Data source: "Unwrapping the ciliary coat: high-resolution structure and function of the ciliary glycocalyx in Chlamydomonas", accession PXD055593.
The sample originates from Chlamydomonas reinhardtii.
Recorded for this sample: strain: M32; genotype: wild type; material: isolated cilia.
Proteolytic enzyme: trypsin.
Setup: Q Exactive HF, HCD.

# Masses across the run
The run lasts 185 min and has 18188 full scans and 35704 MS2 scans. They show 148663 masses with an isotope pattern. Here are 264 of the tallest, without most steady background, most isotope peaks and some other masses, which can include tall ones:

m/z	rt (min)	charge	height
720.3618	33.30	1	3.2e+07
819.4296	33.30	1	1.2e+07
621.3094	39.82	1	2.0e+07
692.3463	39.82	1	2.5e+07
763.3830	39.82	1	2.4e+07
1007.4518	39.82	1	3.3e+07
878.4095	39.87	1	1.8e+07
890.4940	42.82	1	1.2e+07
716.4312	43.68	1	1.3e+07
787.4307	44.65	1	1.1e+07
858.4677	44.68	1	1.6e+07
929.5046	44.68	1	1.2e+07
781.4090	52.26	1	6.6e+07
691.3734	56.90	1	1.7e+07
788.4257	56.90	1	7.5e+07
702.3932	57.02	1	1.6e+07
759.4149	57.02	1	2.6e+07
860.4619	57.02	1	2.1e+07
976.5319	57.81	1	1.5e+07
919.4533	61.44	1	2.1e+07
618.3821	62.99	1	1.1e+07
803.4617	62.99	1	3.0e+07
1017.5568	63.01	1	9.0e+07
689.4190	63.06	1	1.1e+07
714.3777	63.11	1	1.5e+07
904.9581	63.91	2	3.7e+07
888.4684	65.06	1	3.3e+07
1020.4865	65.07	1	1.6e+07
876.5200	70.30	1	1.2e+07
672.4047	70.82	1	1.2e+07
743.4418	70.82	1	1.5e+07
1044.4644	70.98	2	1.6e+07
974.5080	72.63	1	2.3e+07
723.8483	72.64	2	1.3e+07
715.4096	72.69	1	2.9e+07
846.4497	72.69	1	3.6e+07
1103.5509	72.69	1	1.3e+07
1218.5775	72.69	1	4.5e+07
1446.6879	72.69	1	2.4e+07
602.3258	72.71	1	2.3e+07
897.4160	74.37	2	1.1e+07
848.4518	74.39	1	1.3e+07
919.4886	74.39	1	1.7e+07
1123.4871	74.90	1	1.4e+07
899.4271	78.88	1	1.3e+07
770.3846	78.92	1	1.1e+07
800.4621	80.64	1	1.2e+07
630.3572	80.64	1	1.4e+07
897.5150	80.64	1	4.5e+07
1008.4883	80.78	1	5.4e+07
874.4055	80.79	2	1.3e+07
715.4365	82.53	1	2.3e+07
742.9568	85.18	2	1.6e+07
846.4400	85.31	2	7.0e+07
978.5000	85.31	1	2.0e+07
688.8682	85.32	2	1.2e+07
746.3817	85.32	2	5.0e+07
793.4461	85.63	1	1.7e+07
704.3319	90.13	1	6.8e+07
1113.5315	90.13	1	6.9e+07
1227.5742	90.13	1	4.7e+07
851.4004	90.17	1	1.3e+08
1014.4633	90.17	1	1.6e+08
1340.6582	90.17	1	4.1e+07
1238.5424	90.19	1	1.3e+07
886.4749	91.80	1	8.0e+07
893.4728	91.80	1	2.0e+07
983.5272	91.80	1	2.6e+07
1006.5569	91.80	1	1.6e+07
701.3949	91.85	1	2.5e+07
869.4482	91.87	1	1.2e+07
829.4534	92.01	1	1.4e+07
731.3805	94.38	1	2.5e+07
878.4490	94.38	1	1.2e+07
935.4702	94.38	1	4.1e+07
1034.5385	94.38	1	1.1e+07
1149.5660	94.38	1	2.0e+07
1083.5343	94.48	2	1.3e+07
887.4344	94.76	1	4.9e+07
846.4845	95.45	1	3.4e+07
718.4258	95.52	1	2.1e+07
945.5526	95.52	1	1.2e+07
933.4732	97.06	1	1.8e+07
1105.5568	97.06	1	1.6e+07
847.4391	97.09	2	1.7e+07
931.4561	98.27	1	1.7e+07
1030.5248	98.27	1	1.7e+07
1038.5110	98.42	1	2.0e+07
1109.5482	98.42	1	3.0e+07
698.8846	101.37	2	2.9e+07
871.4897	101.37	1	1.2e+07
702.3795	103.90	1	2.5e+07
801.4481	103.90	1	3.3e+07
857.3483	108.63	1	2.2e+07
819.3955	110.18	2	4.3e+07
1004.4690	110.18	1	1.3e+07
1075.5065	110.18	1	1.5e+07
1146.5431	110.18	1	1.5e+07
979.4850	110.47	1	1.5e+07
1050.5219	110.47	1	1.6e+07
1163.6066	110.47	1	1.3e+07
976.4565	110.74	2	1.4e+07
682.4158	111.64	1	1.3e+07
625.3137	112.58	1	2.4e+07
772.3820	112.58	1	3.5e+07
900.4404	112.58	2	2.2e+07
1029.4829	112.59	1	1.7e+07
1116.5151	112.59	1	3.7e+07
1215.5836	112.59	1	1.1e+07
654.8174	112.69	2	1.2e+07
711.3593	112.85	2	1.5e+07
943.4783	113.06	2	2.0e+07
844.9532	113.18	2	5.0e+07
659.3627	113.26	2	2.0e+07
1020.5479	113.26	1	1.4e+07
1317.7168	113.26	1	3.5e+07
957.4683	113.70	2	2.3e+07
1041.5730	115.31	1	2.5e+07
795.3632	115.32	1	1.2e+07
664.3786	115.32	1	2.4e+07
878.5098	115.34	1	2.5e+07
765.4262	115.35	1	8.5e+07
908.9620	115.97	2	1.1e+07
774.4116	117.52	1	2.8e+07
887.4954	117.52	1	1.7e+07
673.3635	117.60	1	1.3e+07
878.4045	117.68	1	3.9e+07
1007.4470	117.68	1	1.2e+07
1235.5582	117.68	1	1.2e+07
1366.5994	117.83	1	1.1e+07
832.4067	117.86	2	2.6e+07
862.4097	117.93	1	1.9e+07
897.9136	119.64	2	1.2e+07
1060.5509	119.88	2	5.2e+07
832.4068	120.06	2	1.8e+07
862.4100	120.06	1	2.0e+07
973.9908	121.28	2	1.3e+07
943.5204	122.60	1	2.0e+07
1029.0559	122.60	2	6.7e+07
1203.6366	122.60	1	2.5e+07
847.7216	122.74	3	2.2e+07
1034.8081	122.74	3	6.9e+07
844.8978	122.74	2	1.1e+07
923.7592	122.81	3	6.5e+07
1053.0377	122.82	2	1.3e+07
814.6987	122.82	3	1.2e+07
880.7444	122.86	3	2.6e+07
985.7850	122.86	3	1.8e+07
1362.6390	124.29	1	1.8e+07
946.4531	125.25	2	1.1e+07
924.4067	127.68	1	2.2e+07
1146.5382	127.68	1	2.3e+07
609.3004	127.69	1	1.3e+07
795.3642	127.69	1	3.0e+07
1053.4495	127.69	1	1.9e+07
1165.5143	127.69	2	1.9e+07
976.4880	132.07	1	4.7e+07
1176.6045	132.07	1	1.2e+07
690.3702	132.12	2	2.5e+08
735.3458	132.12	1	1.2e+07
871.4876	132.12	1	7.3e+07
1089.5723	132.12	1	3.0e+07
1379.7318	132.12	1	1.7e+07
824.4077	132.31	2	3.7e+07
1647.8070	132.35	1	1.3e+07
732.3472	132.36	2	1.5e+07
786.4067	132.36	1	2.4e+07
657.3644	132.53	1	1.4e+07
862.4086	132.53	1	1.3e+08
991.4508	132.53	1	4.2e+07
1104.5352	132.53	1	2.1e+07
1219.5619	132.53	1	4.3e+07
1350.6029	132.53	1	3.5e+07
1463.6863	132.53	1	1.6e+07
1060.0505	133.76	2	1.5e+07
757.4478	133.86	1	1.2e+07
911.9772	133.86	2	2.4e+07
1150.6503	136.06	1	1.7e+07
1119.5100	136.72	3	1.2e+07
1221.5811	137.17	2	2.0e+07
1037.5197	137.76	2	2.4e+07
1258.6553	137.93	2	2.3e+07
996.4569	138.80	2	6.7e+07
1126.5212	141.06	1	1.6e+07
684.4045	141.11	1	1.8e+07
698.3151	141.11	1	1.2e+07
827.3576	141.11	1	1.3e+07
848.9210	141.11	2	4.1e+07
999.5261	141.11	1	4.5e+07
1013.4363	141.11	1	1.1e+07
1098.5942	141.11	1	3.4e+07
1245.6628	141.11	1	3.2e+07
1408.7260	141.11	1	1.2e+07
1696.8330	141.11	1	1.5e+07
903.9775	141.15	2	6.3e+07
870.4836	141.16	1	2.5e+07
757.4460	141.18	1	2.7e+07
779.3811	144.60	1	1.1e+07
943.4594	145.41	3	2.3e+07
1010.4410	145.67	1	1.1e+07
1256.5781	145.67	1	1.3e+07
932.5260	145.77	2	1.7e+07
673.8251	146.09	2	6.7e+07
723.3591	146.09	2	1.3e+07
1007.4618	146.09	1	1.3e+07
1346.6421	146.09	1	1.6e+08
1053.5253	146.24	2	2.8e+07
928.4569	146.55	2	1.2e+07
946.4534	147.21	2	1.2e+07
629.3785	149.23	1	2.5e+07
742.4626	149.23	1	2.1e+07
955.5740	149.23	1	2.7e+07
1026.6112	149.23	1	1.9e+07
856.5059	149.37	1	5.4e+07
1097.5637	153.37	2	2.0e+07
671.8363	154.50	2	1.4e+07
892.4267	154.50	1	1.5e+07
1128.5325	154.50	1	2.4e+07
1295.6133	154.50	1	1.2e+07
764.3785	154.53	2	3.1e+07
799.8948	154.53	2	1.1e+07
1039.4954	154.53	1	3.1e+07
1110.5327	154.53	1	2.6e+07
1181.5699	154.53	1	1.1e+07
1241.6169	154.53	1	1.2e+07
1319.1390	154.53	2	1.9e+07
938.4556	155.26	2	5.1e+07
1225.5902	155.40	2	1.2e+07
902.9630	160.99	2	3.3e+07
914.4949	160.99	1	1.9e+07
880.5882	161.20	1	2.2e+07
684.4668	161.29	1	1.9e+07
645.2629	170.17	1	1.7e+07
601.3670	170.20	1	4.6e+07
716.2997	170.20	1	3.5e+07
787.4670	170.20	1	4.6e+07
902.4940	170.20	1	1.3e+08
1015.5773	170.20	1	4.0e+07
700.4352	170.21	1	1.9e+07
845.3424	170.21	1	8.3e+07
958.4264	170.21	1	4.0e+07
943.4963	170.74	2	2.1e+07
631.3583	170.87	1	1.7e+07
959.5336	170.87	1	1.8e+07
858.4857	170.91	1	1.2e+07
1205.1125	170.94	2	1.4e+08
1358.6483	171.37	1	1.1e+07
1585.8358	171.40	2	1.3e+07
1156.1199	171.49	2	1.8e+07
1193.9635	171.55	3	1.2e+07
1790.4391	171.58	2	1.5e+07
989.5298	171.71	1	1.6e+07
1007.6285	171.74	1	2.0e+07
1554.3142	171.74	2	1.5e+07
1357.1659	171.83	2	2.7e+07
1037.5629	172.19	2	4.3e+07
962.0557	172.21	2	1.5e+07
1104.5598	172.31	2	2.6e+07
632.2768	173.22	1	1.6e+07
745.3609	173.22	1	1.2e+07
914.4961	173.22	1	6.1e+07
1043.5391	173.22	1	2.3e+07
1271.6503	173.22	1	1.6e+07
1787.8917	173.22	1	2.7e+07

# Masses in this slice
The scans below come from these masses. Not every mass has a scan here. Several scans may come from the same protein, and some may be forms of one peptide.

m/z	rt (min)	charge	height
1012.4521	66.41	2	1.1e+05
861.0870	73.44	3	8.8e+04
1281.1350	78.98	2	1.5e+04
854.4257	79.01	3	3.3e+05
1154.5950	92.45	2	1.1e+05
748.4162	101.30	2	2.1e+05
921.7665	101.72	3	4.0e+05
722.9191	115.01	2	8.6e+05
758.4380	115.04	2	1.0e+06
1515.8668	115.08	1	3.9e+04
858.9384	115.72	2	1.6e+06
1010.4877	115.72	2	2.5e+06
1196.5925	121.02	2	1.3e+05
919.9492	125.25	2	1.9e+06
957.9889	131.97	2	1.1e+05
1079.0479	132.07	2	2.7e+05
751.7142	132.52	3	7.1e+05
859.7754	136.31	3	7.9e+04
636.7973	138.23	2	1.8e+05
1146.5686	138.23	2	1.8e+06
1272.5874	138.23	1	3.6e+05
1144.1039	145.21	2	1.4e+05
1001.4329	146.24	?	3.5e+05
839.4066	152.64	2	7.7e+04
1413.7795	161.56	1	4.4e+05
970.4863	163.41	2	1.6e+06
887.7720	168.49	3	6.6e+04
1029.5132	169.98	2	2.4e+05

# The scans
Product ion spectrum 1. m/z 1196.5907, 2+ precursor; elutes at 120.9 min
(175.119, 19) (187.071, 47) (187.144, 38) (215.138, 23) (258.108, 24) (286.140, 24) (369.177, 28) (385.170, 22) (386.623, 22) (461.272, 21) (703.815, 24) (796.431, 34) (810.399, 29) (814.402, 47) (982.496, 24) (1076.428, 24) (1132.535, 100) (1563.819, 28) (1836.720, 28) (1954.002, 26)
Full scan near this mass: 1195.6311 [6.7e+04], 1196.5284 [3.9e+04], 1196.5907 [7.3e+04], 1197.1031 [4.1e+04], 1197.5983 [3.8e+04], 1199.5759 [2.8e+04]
Explained peaks: 461.272: y5, 810.399: y8, 187.071: b2, 286.140: b3, 369.177: b4-H2O, 258.108: int(AEG)
Top hit: GEVTLEAEGSGPAVLTAGEYSGAVK
Certainty: 0.90
Other candidates: none found

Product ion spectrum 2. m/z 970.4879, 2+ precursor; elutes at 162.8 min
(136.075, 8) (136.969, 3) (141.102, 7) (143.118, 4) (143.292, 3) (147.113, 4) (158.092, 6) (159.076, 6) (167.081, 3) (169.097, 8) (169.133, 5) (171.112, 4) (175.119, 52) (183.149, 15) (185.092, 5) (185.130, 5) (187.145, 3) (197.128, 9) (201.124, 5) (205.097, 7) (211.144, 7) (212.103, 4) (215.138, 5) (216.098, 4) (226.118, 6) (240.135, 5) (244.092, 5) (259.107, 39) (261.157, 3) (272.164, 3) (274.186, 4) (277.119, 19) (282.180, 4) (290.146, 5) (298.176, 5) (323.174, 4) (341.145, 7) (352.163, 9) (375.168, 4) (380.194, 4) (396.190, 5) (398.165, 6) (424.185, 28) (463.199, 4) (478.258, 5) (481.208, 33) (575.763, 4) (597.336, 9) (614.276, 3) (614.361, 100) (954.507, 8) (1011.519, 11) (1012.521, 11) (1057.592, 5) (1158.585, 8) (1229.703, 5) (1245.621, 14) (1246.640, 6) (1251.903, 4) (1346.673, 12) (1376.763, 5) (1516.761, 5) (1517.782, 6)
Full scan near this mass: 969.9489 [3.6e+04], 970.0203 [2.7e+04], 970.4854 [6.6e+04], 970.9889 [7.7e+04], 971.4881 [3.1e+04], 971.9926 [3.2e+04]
Explained peaks: 175.119: y1, 290.146: y2, 614.361: y5, 954.507: y8, 1011.519: y9, 1158.585: y10, 1245.621: y11, 1346.673: y12, 1516.761: y14, 277.119: b2, 424.185: b3, 481.208: b4, 158.092: y1-NH3, 597.336: y5-NH3, 259.107: b2-H2O, 463.199: b4-H2O, 396.190: a3, 143.118: int(GL-CO), 169.133: int(PV-CO), 171.112: int(GL), 187.145: int(LT-CO), 197.128: int(PV), 205.097: int(FG), 215.138: int(LT), 216.098: int(QD-CO), 226.118: int(PQ), 244.092: int(QD), 341.145: int(PQD), 352.163: int(FFG), 398.165: int(GPQD), 1012.521: y9 M+1
Top hit: [Acetyl]-SFFGLTSFGPQDPVKDR
Certainty: 0.99
Other candidates: none found

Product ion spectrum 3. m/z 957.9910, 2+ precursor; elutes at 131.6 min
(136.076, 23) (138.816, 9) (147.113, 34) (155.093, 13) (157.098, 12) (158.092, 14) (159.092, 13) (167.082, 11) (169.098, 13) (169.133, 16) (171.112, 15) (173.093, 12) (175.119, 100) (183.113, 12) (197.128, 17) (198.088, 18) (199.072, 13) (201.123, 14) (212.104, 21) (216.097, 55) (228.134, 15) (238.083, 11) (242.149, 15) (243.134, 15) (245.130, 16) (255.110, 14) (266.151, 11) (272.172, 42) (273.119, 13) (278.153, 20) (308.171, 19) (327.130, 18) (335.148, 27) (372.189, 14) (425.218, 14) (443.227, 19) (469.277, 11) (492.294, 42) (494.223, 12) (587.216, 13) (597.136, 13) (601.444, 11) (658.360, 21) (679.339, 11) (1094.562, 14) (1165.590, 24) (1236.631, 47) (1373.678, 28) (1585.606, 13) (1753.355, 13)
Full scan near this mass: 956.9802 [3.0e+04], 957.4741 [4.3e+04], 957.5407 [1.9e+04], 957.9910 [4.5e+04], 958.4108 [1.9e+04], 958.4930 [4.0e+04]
Explained peaks: 175.119: y1, 492.294: y4, 1094.562: y10, 1165.590: y11, 1236.631: y12, 1373.678: y13, 216.097: b2, 273.119: b3, 372.189: b4, 443.227: b5, 679.339: b7, 158.092: y1-NH3, 198.088: b2-H2O, 199.072: b2-NH3, 255.110: b3-H2O, 425.218: b5-H2O, 157.098: int(GV), 171.112: int(VA), 228.134: int(GVA), 243.134: int(EL), 308.171: int(AVH)
Top hit: NTGVAVHAASGELTDAFVR
Certainty: 0.99
Other candidates: none found

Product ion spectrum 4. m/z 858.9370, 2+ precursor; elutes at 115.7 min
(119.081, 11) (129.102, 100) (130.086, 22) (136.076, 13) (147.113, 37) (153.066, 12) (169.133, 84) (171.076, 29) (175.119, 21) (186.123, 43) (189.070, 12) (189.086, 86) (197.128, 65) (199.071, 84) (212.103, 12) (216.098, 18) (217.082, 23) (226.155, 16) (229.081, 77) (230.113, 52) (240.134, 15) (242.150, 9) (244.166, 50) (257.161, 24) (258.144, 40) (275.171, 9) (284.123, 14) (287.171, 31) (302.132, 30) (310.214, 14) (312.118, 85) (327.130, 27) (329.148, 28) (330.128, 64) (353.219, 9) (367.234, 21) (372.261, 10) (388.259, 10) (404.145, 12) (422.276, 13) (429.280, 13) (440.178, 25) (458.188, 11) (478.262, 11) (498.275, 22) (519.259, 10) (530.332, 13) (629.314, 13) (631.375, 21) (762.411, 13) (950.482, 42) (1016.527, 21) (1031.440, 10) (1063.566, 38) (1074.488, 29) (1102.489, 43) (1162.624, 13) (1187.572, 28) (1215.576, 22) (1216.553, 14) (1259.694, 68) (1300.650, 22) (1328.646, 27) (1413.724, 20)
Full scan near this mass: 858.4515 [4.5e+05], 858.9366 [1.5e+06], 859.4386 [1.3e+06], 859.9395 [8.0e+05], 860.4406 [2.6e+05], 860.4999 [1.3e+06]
Explained peaks: 147.113: y1, 244.166: y2, 372.261: y3, 429.280: y4, 530.332: y5, 631.375: y6, 762.411: y7, 950.482: y9, 1063.566: y10, 1162.624: y11, 1259.694: y12, 229.081: b2, 330.128: b3, 458.188: b4, 129.102: y1-H2O, 130.086: y1-NH3, 226.155: y2-H2O, 312.118: b3-H2O, 440.178: b4-H2O, 302.132: a3, 287.171: int(TGK), 310.214: int(PVL), 367.234: int(PVLG), 498.275: int(PVLGM), 629.314: int(PVLGMM)
Top hit: [Acetyl]-ADTQPVLGMMTTGKPK
Certainty: 0.99
Other candidates: none found

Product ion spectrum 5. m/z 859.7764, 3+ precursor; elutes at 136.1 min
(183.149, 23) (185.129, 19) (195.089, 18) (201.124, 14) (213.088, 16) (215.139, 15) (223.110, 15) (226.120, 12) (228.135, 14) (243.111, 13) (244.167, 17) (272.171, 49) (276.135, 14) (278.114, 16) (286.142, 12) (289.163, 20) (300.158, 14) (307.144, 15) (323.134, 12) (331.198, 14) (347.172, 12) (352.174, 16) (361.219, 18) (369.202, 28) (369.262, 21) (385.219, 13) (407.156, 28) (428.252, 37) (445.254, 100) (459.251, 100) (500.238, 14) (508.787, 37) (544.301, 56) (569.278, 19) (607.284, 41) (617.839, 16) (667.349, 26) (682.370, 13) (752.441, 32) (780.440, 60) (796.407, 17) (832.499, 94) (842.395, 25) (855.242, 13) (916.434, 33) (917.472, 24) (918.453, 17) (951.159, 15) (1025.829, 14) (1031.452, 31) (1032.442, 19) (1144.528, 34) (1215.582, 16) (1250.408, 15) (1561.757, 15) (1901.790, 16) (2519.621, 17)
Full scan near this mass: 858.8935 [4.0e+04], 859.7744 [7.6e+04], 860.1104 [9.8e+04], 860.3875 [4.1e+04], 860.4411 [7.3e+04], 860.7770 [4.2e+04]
Explained peaks: 369.202: y3, 569.278: y5, 916.434: y8, 1031.452: y9, 1144.528: y10, 1215.582: y11, 1561.757: y14, 385.219: b3, 667.349: b6, 780.440: b7, 459.251: b8²⁺, 508.787: b9²⁺, 544.301: b10²⁺, 617.839: b11²⁺, 352.174: y3-NH3, 276.135: y5-H2O²⁺, 201.124: a2, 752.441: a7, 300.158: int(ALD), 347.172: int(AFQ)
Top hit: LDRPGQLHVAFQALDAFEAEHGR
Certainty: 0.99
Other candidates: none found

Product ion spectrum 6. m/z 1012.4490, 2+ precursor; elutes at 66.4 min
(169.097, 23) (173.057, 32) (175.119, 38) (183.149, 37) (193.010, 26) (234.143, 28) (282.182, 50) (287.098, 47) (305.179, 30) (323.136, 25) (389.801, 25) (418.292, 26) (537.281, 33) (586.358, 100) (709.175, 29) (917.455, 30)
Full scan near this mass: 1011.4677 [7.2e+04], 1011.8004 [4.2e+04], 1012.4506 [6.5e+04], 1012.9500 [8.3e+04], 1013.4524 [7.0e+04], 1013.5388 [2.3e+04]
Explained peaks: 234.143: y2, 305.179: y3, 586.358: y6, 917.455: y9, 173.057: b2, 287.098: b3, 282.182: int(PLA)
Top hit: GDNVTAC[Carbamidomethyl]SGSGTSEDPLAASK
Certainty: 0.90
Other candidates: none found

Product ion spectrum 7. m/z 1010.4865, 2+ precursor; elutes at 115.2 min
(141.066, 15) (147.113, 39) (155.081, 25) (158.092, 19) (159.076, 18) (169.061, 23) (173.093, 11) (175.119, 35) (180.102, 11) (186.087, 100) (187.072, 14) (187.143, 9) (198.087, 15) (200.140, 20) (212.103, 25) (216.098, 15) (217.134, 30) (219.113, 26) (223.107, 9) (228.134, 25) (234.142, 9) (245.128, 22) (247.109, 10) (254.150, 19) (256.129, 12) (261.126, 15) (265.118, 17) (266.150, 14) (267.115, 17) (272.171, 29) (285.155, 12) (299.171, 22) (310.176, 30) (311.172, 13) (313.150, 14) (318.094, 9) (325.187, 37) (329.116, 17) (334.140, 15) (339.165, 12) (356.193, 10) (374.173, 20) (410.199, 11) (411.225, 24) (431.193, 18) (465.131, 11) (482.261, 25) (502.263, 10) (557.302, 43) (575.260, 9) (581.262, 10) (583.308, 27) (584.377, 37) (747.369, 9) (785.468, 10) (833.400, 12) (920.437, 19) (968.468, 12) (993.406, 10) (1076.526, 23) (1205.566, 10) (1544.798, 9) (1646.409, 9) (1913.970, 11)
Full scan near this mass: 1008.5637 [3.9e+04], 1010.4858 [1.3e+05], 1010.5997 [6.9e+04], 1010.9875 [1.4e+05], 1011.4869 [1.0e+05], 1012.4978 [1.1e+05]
Explained peaks: 147.113: y1, 310.176: y2, 411.225: y3, 482.261: y4, 583.308: y5, 833.400: y7, 920.437: y8, 1076.526: y10, 1205.566: y11, 186.087: b2, 299.171: b3, 356.193: b4, 169.061: b2-NH3, 339.165: b4-NH3, 158.092: a2, 198.087: int(GTG-H2O), 212.103: int(GGP), 216.098: int(GTG), 285.155: int(NLG), 313.150: int(TGGP), 334.140: int(FEG), 374.173: int(PFE), 431.193: int(GPFE)
Top hit: ANLGTGGPFEGVSSYTATYK
Certainty: 0.99
Other candidates: none found

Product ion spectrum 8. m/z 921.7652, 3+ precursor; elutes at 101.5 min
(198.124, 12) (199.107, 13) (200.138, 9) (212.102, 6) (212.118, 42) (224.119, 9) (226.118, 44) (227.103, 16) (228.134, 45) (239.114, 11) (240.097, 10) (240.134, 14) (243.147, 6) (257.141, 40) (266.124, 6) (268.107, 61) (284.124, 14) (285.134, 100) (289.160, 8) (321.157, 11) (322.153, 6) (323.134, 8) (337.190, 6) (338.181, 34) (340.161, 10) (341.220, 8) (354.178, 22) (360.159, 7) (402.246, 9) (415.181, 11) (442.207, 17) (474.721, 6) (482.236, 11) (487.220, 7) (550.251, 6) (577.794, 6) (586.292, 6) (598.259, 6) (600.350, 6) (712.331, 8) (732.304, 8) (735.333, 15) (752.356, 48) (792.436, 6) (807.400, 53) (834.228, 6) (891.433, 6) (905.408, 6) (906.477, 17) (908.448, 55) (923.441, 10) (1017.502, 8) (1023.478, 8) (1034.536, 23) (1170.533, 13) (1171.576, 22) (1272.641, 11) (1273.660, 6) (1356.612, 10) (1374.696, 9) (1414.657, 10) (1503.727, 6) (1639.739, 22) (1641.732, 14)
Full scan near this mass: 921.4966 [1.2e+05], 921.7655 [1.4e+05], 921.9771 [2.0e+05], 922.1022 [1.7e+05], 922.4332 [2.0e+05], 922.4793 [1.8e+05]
Explained peaks: 338.181: y2, 752.356: y6, 908.448: y8, 1023.478: y9, 1170.533: y10, 1356.612: y11, 1639.739: y14, 285.134: b2, 321.157: y2-NH3, 735.333: y6-NH3, 891.433: y8-NH3, 257.141: a2, 284.124: int(PEG), 354.178: int(PQQ), 415.181: int(PSTE), 482.236: int(PQQQ)
Top hit: FHPQQQTEKPEGWFDGVPSTEYR
Certainty: 0.90
Other candidates: none found

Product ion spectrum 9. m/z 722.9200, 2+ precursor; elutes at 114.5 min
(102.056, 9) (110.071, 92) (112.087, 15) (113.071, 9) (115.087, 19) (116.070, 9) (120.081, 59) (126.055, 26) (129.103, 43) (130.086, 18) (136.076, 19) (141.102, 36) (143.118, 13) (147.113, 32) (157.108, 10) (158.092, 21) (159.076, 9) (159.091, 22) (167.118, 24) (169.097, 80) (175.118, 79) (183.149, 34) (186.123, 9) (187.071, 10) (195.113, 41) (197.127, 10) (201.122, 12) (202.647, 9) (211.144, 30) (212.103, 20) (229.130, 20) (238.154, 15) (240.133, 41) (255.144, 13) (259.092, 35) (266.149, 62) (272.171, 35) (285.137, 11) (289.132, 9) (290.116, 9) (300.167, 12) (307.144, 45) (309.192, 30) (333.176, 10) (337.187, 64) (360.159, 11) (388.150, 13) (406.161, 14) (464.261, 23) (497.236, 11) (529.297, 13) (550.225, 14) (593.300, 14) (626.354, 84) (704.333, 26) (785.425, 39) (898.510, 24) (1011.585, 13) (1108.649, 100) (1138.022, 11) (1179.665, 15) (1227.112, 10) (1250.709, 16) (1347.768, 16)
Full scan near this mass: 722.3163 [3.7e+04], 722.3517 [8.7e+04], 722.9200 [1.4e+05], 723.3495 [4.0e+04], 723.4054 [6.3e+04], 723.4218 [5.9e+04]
Explained peaks: 175.118: y1, 272.171: y2, 785.425: y8, 898.510: y9, 1011.585: y10, 1108.649: y11, 1179.665: y12, 1250.709: y13, 1347.768: y14, 195.113: b2, 266.149: b3, 337.187: b4, 157.108: y1-H2O, 158.092: y1-NH3, 255.144: y2-NH3, 167.118: a2, 238.154: a3, 309.192: a4, 240.133: int(PAA), 112.087: R-NH3 immonium
Top hit: PPAAPLLGSNAALPR
Certainty: 0.99
Other candidates: none found

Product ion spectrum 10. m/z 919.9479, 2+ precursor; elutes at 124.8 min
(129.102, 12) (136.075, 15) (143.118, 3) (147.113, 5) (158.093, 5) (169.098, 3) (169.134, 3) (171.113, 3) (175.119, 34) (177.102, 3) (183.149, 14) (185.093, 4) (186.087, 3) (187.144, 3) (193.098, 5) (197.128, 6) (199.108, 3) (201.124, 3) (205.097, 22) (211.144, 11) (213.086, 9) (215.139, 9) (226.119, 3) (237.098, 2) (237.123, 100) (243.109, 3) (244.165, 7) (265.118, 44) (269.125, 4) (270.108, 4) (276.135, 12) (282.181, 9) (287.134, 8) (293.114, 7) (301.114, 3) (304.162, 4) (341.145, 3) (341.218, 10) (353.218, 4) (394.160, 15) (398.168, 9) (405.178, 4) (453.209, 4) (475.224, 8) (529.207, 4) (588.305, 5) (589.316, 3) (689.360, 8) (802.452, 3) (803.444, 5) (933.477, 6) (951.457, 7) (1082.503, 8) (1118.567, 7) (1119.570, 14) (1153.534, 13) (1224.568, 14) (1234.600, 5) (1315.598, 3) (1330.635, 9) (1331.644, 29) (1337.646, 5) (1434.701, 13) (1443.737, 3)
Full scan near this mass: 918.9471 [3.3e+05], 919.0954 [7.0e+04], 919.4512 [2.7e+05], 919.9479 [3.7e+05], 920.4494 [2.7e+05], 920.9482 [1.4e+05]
Explained peaks: 175.119: y1, 304.162: y2, 951.457: y8, 1082.503: y9, 1153.534: y10, 1224.568: y11, 1337.646: y12, 1434.701: y13, 205.097: b2, 276.135: b3, 405.178: b4, 158.093: y1-NH3, 287.134: y2-NH3, 177.102: a2, 282.181: int(PLA), 353.218: int(PLAA)
Top hit: FGAEPLAAMSTTQVMER
Certainty: 0.99
Other candidates: none found
Probable co-eluting peptide: TYELPDGQMITIGNER (2+, m/z 918.95): 265.118: b2, 394.160: b3, 475.224: y4, 689.360: y6, 933.477: y8, 1118.567: y10, 1330.635: y12

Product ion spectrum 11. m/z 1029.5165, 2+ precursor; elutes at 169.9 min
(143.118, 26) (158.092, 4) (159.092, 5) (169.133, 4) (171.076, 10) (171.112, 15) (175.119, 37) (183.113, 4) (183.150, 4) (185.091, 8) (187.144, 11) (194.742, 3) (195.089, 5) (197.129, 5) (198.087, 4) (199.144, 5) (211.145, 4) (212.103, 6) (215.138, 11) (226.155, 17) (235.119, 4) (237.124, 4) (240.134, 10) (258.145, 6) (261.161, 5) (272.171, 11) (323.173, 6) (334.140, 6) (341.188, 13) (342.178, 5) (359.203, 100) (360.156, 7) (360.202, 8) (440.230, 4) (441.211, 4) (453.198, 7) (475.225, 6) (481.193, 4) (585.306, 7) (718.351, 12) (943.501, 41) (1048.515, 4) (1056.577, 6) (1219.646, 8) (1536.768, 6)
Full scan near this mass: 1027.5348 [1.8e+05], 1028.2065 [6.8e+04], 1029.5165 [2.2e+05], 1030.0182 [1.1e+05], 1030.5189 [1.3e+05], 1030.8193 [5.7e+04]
Explained peaks: 175.119: y1, 359.203: y3, 718.351: y6, 943.501: y8, 1056.577: y9, 1219.646: y10, 1536.768: y13, 171.112: b2, 258.145: b3, 158.092: y1-NH3, 342.178: y3-NH3, 240.134: b3-H2O, 143.118: a2, 183.150: int(IP-CO), 185.091: int(PS), 211.145: int(IP), 226.155: int(PK), 360.156: int(PFD), 453.198: int(STYT), 481.193: int(YTTD), 585.306: int(PKPFD)
Top hit: GISTYTTDYIPKPFDPSR
Certainty: 0.99
Other candidates: none found

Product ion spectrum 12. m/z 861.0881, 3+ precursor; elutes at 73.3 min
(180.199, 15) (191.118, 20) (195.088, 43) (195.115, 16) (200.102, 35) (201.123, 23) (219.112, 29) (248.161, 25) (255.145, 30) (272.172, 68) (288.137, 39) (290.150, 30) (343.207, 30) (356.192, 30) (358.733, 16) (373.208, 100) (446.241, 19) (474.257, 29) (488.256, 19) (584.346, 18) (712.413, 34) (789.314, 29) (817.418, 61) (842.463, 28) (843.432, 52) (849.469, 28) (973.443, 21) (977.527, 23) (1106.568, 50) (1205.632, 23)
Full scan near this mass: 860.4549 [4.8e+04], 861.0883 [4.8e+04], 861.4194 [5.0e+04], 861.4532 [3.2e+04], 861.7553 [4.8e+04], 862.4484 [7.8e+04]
Explained peaks: 272.172: y2, 343.207: y3, 584.346: y5, 712.413: y6, 849.469: y7, 977.527: y8, 1106.568: y9, 1205.632: y10, 195.088: b2, 789.314: b7, 973.443: b9, 255.145: y2-NH3
Top hit: HGQSYSELAGSSTAVEQHQQLAPR
Certainty: 0.90
Other candidates: none found

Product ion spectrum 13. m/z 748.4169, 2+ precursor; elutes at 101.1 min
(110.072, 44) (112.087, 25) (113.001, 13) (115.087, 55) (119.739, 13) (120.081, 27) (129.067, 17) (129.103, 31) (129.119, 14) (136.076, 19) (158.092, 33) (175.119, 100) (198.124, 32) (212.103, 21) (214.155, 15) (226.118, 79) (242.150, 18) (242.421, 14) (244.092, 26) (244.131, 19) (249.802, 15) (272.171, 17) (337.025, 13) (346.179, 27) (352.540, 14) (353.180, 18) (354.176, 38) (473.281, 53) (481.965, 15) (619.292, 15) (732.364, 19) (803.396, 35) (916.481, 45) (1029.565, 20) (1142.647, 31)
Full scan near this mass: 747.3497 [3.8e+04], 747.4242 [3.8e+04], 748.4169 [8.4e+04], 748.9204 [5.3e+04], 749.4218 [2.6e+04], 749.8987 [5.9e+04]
Explained peaks: 175.119: y1, 473.281: y4, 732.364: y7, 803.396: y8, 916.481: y9, 1029.565: y10, 1142.647: y11, 226.118: b2, 354.176: b3, 158.092: y1-NH3, 198.124: a2, 214.155: int(QL-CO), 242.150: int(QL), 244.092: int(DQ), 112.087: R-NH3 immonium
Top hit: PQQLLLASGDQAVR
Certainty: 0.99
Other candidates: none found

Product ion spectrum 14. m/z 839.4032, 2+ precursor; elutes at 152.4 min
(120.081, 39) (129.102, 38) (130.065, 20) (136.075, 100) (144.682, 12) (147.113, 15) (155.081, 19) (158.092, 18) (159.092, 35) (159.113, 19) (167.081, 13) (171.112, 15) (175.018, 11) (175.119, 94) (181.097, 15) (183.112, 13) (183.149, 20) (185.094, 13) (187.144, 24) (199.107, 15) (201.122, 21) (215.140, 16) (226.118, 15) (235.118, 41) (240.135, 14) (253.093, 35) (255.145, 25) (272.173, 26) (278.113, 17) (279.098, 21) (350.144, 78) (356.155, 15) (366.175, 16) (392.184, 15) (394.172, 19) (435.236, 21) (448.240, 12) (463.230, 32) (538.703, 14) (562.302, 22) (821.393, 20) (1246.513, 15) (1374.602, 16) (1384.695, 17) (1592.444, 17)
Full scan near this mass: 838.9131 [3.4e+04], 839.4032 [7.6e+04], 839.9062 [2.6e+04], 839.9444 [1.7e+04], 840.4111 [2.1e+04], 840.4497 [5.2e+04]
Explained peaks: none made
Top hit: unassigned

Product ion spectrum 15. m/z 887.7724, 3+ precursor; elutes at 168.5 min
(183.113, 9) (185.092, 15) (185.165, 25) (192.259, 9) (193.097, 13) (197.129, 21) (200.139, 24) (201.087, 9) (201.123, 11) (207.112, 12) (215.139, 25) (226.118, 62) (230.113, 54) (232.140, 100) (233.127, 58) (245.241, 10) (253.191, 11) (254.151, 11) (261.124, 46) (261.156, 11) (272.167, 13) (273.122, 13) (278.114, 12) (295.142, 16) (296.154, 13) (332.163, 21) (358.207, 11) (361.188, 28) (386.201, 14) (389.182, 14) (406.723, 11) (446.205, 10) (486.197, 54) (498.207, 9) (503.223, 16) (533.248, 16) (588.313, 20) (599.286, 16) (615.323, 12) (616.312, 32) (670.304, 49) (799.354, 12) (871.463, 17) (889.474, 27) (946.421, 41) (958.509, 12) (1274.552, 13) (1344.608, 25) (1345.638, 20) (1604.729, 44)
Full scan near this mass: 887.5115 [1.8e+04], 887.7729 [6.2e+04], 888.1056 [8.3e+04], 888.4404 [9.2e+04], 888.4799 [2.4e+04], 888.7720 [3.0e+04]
Explained peaks: 232.140: y2, 533.248: y4, 670.304: y5, 799.354: y6, 946.421: y7, 1344.608: y11, 1604.729: y13, 226.118: b3, 389.182: b4, 503.223: b5, 616.312: b6, 958.509: b10, 486.197: b5-NH3, 599.286: b6-NH3, 361.188: a4, 588.313: a6, 197.129: int(VP), 215.139: int(IT), 230.113: int(TGA), 233.127: int(PY-CO), 261.124: int(PY), 278.114: int(YN), 332.163: int(PYA), 446.205: int(PYAN)
Top hit: PAGYNIITGAVPYANNVFEHWDGR
Certainty: 0.99
Other candidates: none found

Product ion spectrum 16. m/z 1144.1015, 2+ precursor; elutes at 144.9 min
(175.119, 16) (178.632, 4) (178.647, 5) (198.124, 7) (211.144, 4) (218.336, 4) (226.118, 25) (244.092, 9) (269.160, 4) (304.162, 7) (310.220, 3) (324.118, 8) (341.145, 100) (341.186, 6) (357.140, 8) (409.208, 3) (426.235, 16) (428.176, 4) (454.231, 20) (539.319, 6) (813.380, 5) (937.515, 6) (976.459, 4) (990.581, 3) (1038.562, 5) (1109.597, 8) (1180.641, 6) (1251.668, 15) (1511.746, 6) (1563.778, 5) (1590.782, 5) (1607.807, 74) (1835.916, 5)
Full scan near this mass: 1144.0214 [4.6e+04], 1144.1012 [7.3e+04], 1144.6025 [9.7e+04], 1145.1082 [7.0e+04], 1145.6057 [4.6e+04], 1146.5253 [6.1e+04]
Explained peaks: 175.119: y1, 937.515: y9, 1038.562: y10, 1109.597: y11, 1180.641: y12, 1251.668: y13, 1607.807: y17, 1835.916: y19, 1590.782: y17-NH3, 244.092: int(GDA), 341.145: int(PQD), 357.140: int(PSGD), 428.176: int(PSGDA), 454.231: int(LPQD)
Top hit: LLPQDIPSGDAAATAAVFTTATR
Certainty: 0.90
Other candidates: none found

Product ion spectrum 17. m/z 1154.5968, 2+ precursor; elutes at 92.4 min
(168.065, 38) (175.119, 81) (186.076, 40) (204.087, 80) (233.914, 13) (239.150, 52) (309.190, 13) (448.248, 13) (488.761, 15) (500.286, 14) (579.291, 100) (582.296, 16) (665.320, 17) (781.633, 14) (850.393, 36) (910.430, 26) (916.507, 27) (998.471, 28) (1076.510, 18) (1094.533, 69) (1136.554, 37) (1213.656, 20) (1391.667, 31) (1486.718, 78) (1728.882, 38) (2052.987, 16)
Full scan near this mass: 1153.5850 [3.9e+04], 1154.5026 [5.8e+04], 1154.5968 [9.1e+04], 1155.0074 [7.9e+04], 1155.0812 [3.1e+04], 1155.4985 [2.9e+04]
Explained peaks: 175.119: y1, 579.291: y5, 1094.533: y10, 1391.667: y13, 916.507: b8, 1213.656: b11, 1728.882: b16, 1076.510: y10-H2O, 239.150: b2-NH3
Top hit: VRPNHQLAPAEGPFVDATTMR at M+1
Certainty: 0.60
Other candidates: none found

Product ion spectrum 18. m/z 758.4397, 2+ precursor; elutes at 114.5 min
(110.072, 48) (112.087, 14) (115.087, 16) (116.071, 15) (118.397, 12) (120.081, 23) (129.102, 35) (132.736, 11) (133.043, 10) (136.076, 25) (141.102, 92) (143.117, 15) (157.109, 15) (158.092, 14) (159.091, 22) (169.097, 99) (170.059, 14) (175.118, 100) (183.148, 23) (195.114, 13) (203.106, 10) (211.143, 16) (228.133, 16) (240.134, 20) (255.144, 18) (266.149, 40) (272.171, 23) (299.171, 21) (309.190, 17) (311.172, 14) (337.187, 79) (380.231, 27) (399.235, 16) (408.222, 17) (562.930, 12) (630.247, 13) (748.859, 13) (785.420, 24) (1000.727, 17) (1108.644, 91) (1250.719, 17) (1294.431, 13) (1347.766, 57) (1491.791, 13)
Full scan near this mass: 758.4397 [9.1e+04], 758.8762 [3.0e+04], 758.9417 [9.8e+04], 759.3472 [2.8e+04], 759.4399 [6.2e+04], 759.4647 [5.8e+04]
Compared with scan 9, the neutral mass is about 71.04 Da heavier. The two peak together, so the shorter may have broken off the longer in the ion source. Shared peaks include scan 9's y1, y2, y8, y11, y13 and y14. Shifted by that mass: scan 9's b2 to 266.149 (b3 here), b3 to 337.187 (b4 here), b4 to 408.222 (b5 here).
Explained peaks: 175.118: y1, 272.171: y2, 785.420: y8, 1108.644: y11, 1250.719: y13, 1347.766: y14, 169.097: b2, 266.149: b3, 337.187: b4, 408.222: b5, 157.109: y1-H2O, 158.092: y1-NH3, 255.144: y2-NH3, 141.102: a2, 309.190: a4, 183.148: int(PL-CO), 195.114: int(PP), 211.143: int(PL), 240.134: int(PAA), 112.087: R-NH3 immonium
Top hit: APPAAPLLGSNAALPR
Certainty: 0.90
Other candidates: none found

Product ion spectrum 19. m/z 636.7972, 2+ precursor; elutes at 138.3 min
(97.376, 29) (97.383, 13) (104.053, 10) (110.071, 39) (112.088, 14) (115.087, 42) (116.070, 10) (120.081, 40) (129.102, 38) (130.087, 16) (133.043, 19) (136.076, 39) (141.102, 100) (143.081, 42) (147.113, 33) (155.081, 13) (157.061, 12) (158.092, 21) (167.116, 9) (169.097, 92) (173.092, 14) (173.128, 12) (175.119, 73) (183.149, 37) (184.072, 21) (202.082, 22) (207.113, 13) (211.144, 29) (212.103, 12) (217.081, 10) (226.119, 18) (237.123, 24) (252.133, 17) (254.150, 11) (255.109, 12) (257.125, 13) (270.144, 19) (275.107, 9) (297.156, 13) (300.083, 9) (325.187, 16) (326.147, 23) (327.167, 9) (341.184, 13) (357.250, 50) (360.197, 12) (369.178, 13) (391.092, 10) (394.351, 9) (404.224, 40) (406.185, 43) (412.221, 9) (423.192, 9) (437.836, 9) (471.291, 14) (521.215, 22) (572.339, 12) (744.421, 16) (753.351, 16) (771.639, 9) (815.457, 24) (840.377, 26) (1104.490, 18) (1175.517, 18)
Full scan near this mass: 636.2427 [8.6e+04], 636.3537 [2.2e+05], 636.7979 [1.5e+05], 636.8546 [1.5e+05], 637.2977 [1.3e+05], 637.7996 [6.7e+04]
Explained peaks: 175.119: y1, 404.224: y3, 753.351: y6, 840.377: y7, 1104.490: y9, 1175.517: y10, 169.097: b2, 270.144: b3, 158.092: y1-NH3, 252.133: b3-H2O, 141.102: a2, 112.088: R-NH3 immonium, 120.081: F immonium, 136.076: Y immonium
Top hit: PATYSSFDTQR
Certainty: 0.99
Other candidates: none found

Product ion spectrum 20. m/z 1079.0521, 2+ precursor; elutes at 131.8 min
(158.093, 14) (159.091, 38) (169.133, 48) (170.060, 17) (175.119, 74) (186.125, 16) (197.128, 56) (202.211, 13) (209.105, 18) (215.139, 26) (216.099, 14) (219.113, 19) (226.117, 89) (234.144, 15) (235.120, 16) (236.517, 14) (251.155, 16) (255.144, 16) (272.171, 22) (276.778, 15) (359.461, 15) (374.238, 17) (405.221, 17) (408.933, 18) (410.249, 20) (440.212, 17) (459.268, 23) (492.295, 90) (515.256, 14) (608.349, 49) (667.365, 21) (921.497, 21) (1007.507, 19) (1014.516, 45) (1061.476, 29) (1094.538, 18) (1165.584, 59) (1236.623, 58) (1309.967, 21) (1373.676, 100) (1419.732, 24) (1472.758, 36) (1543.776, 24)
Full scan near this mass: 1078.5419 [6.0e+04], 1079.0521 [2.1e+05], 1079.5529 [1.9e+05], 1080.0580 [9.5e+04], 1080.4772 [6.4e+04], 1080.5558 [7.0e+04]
Against scan 3, the neutral mass is about 242.12 Da heavier. The peaks in common include scan 3's y1, y4, y10, y11, y12 and y13.
Explained peaks: 175.119: y1, 492.295: y4, 1007.507: y9, 1094.538: y10, 1165.584: y11, 1236.623: y12, 1373.676: y13, 1472.758: y14, 1543.776: y15, 1014.516: y20²⁺, 515.256: b5, 921.497: b9, 158.093: y1-NH3, 440.212: b4-H2O, 215.139: a2, 209.105: int(HA), 216.099: int(NT), 219.113: int(AF)
Top hit: ELNTGVAVHAASGELTDAFVR
Certainty: 0.99
Other candidates: none found

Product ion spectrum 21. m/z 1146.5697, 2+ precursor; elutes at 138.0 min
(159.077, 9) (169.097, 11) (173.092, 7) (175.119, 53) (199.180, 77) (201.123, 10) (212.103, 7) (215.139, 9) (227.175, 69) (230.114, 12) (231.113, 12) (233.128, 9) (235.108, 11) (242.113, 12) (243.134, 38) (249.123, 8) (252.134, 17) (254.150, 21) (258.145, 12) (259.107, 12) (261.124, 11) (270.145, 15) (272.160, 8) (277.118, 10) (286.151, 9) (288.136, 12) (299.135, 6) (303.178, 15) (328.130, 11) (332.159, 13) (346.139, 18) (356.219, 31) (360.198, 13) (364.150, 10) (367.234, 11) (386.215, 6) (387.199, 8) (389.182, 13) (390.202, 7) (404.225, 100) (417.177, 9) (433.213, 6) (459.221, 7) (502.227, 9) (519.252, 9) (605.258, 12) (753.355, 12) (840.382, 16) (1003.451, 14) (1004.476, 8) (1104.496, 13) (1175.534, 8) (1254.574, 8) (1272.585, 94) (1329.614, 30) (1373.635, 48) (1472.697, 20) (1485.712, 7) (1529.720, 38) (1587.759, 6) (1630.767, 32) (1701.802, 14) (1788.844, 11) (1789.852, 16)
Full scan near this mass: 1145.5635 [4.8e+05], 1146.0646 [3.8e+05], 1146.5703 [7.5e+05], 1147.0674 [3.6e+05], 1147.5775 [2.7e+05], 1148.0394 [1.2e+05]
Explained peaks: 175.119: y1, 303.178: y2, 404.225: y3, 519.252: y4, 753.355: y6, 840.382: y7, 1003.451: y8, 1104.496: y9, 1175.534: y10, 1272.585: y11, 1373.635: y12, 1472.697: y13, 1529.720: y14, 1630.767: y15, 1701.802: y16, 1788.844: y17, 227.175: b2, 356.219: b3, 286.151: y2-NH3, 386.215: y3-H2O, 387.199: y3-NH3, 502.227: y4-NH3, 1254.574: y11-H2O, 199.180: a2, 159.077: int(SA), 169.097: int(PA), 173.092: int(AT), 201.123: int(VT), 212.103: int(TQ-H2O), 215.139: int(LE-CO), 230.114: int(TQ), 235.108: int(FS), 243.134: int(LE), 249.123: int(EF-CO), 252.134: int(TPA-H2O), 258.145: int(TGV), 259.107: int(EF-H2O), 270.145: int(TPA), 277.118: int(EF), 346.139: int(EFS-H2O), 364.150: int(EFS), 390.202: int(LEF), 1789.852: y17 M+1
Top hit: LLEFSATGVTPATYSSFDTQR at M+1
Certainty: 0.99
Other candidates: none found

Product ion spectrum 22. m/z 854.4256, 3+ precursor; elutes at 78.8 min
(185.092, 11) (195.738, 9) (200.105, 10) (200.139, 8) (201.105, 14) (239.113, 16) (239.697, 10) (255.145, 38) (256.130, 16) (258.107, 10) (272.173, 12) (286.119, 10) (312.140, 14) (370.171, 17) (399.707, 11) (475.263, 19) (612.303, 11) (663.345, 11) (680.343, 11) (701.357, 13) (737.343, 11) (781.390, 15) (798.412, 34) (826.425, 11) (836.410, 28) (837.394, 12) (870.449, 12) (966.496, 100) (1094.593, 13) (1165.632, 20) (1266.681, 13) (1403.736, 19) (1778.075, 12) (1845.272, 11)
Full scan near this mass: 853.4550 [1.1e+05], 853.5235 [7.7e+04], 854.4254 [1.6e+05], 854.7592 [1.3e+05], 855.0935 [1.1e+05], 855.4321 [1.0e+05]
Explained peaks: 475.263: y4, 701.357: y6, 798.412: y7, 399.707: y7²⁺, 966.496: y9, 1094.593: y10, 1165.632: y11, 1266.681: y12, 1403.736: y13, 286.119: b3, 781.390: y7-NH3, 200.105: int(AQ), 200.139: int(AK), 239.113: int(HT), 258.107: int(QE)
Top hit: GPMTTAQEVGWHTAKPAPPETAQR
Certainty: 0.90
Other candidates: none found

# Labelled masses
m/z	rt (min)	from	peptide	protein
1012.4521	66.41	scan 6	GDNVTAC[Carbamidomethyl]SGSGTSEDPLAASK	NACHT domain-containing protein (A0A2K3CQG1)
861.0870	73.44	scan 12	HGQSYSELAGSSTAVEQHQQLAPR	Uncharacterized protein (A0A2K3DFJ1)
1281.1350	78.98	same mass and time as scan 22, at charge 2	GPMTTAQEVGWHTAKPAPPETAQR	Uncharacterized protein (A8J250)
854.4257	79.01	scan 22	GPMTTAQEVGWHTAKPAPPETAQR	Uncharacterized protein (A8J250)
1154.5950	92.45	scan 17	VRPNHQLAPAEGPFVDATTMR at M+1 (uncertain)	Uncharacterized protein (A8J907), if the peptide is right
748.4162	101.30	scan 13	PQQLLLASGDQAVR	NACHT domain-containing protein (A0A2K3CQG1)
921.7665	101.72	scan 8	FHPQQQTEKPEGWFDGVPSTEYR	Uncharacterized protein (A8J907)
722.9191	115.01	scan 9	PPAAPLLGSNAALPR	Uncharacterized protein (A8J907)
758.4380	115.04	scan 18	APPAAPLLGSNAALPR	Uncharacterized protein (A8J907)
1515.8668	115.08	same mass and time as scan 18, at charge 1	APPAAPLLGSNAALPR	Uncharacterized protein (A8J907)
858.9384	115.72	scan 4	[Acetyl]-ADTQPVLGMMTTGKPK	Uncharacterized protein (A8J907)
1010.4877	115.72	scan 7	ANLGTGGPFEGVSSYTATYK	Uncharacterized protein (A8J907)
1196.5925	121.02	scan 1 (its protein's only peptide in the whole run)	GEVTLEAEGSGPAVLTAGEYSGAVK	UTP--glucose-1-phosphate uridylyltransferase (A8ITF3) (rests on one peptide)
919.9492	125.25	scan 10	FGAEPLAAMSTTQVMER	NACHT domain-containing protein (A0A2K3CQG1)
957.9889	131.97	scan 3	NTGVAVHAASGELTDAFVR	E1 ubiquitin-activating enzyme (A8J1C1)
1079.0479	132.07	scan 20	ELNTGVAVHAASGELTDAFVR	E1 ubiquitin-activating enzyme (A8J1C1)
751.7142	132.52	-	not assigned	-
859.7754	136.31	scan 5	LDRPGQLHVAFQALDAFEAEHGR	E1 ubiquitin-activating enzyme (A8J1C1)
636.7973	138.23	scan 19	PATYSSFDTQR	Uncharacterized protein (A8J250)
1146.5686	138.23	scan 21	LLEFSATGVTPATYSSFDTQR at M+1	Uncharacterized protein (A8J250)
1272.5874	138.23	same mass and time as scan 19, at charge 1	PATYSSFDTQR	Uncharacterized protein (A8J250)
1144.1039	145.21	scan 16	LLPQDIPSGDAAATAAVFTTATR	Uncharacterized protein (A0A2K3DFJ1)
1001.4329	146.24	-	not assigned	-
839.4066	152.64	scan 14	not assigned	-
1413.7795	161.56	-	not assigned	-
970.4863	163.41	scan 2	[Acetyl]-SFFGLTSFGPQDPVKDR	Uncharacterized protein (A8J250)
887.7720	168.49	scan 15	PAGYNIITGAVPYANNVFEHWDGR	Uncharacterized protein (A0A2K3DFJ1)
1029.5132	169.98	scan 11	GISTYTTDYIPKPFDPSR	Uncharacterized protein (A8J907)

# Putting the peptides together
- Scans 2, 19, 21 and 22: 4 peptides of Uncharacterized protein (CHLRE_06g283100v5, A8J250). These scans cover residues 2-18, 110-130 and 149-172 of its 197 residues.
- Scans 3, 5 and 20: 3 peptides of E1 ubiquitin-activating enzyme (CHLRE_09g386400v5, A8J1C1). These scans cover residues 123-143 and 311-333 of its 1061 residues.
- Scans 4, 7, 8, 9, 11 and 18: 6 peptides of Uncharacterized protein (CHLRE_06g278194v5, A8J907). These scans cover residues 2-17, 60-79, 188-203, 227-249 and 420-437 of its 457 residues. Scan 17 may belong here too.
- Scans 6, 10 and 13: 3 peptides of NACHT domain-containing protein (CHLRE_17g723450v5, A0A2K3CQG1). These scans cover residues 101-121, 140-156 and 1293-1306 of its 1807 residues.
- Scans 12, 15 and 16: 3 peptides of Uncharacterized protein (CHLRE_09g409600v5, A0A2K3DFJ1). These scans cover residues 12-35, 203-225 and 249-272 of its 278 residues.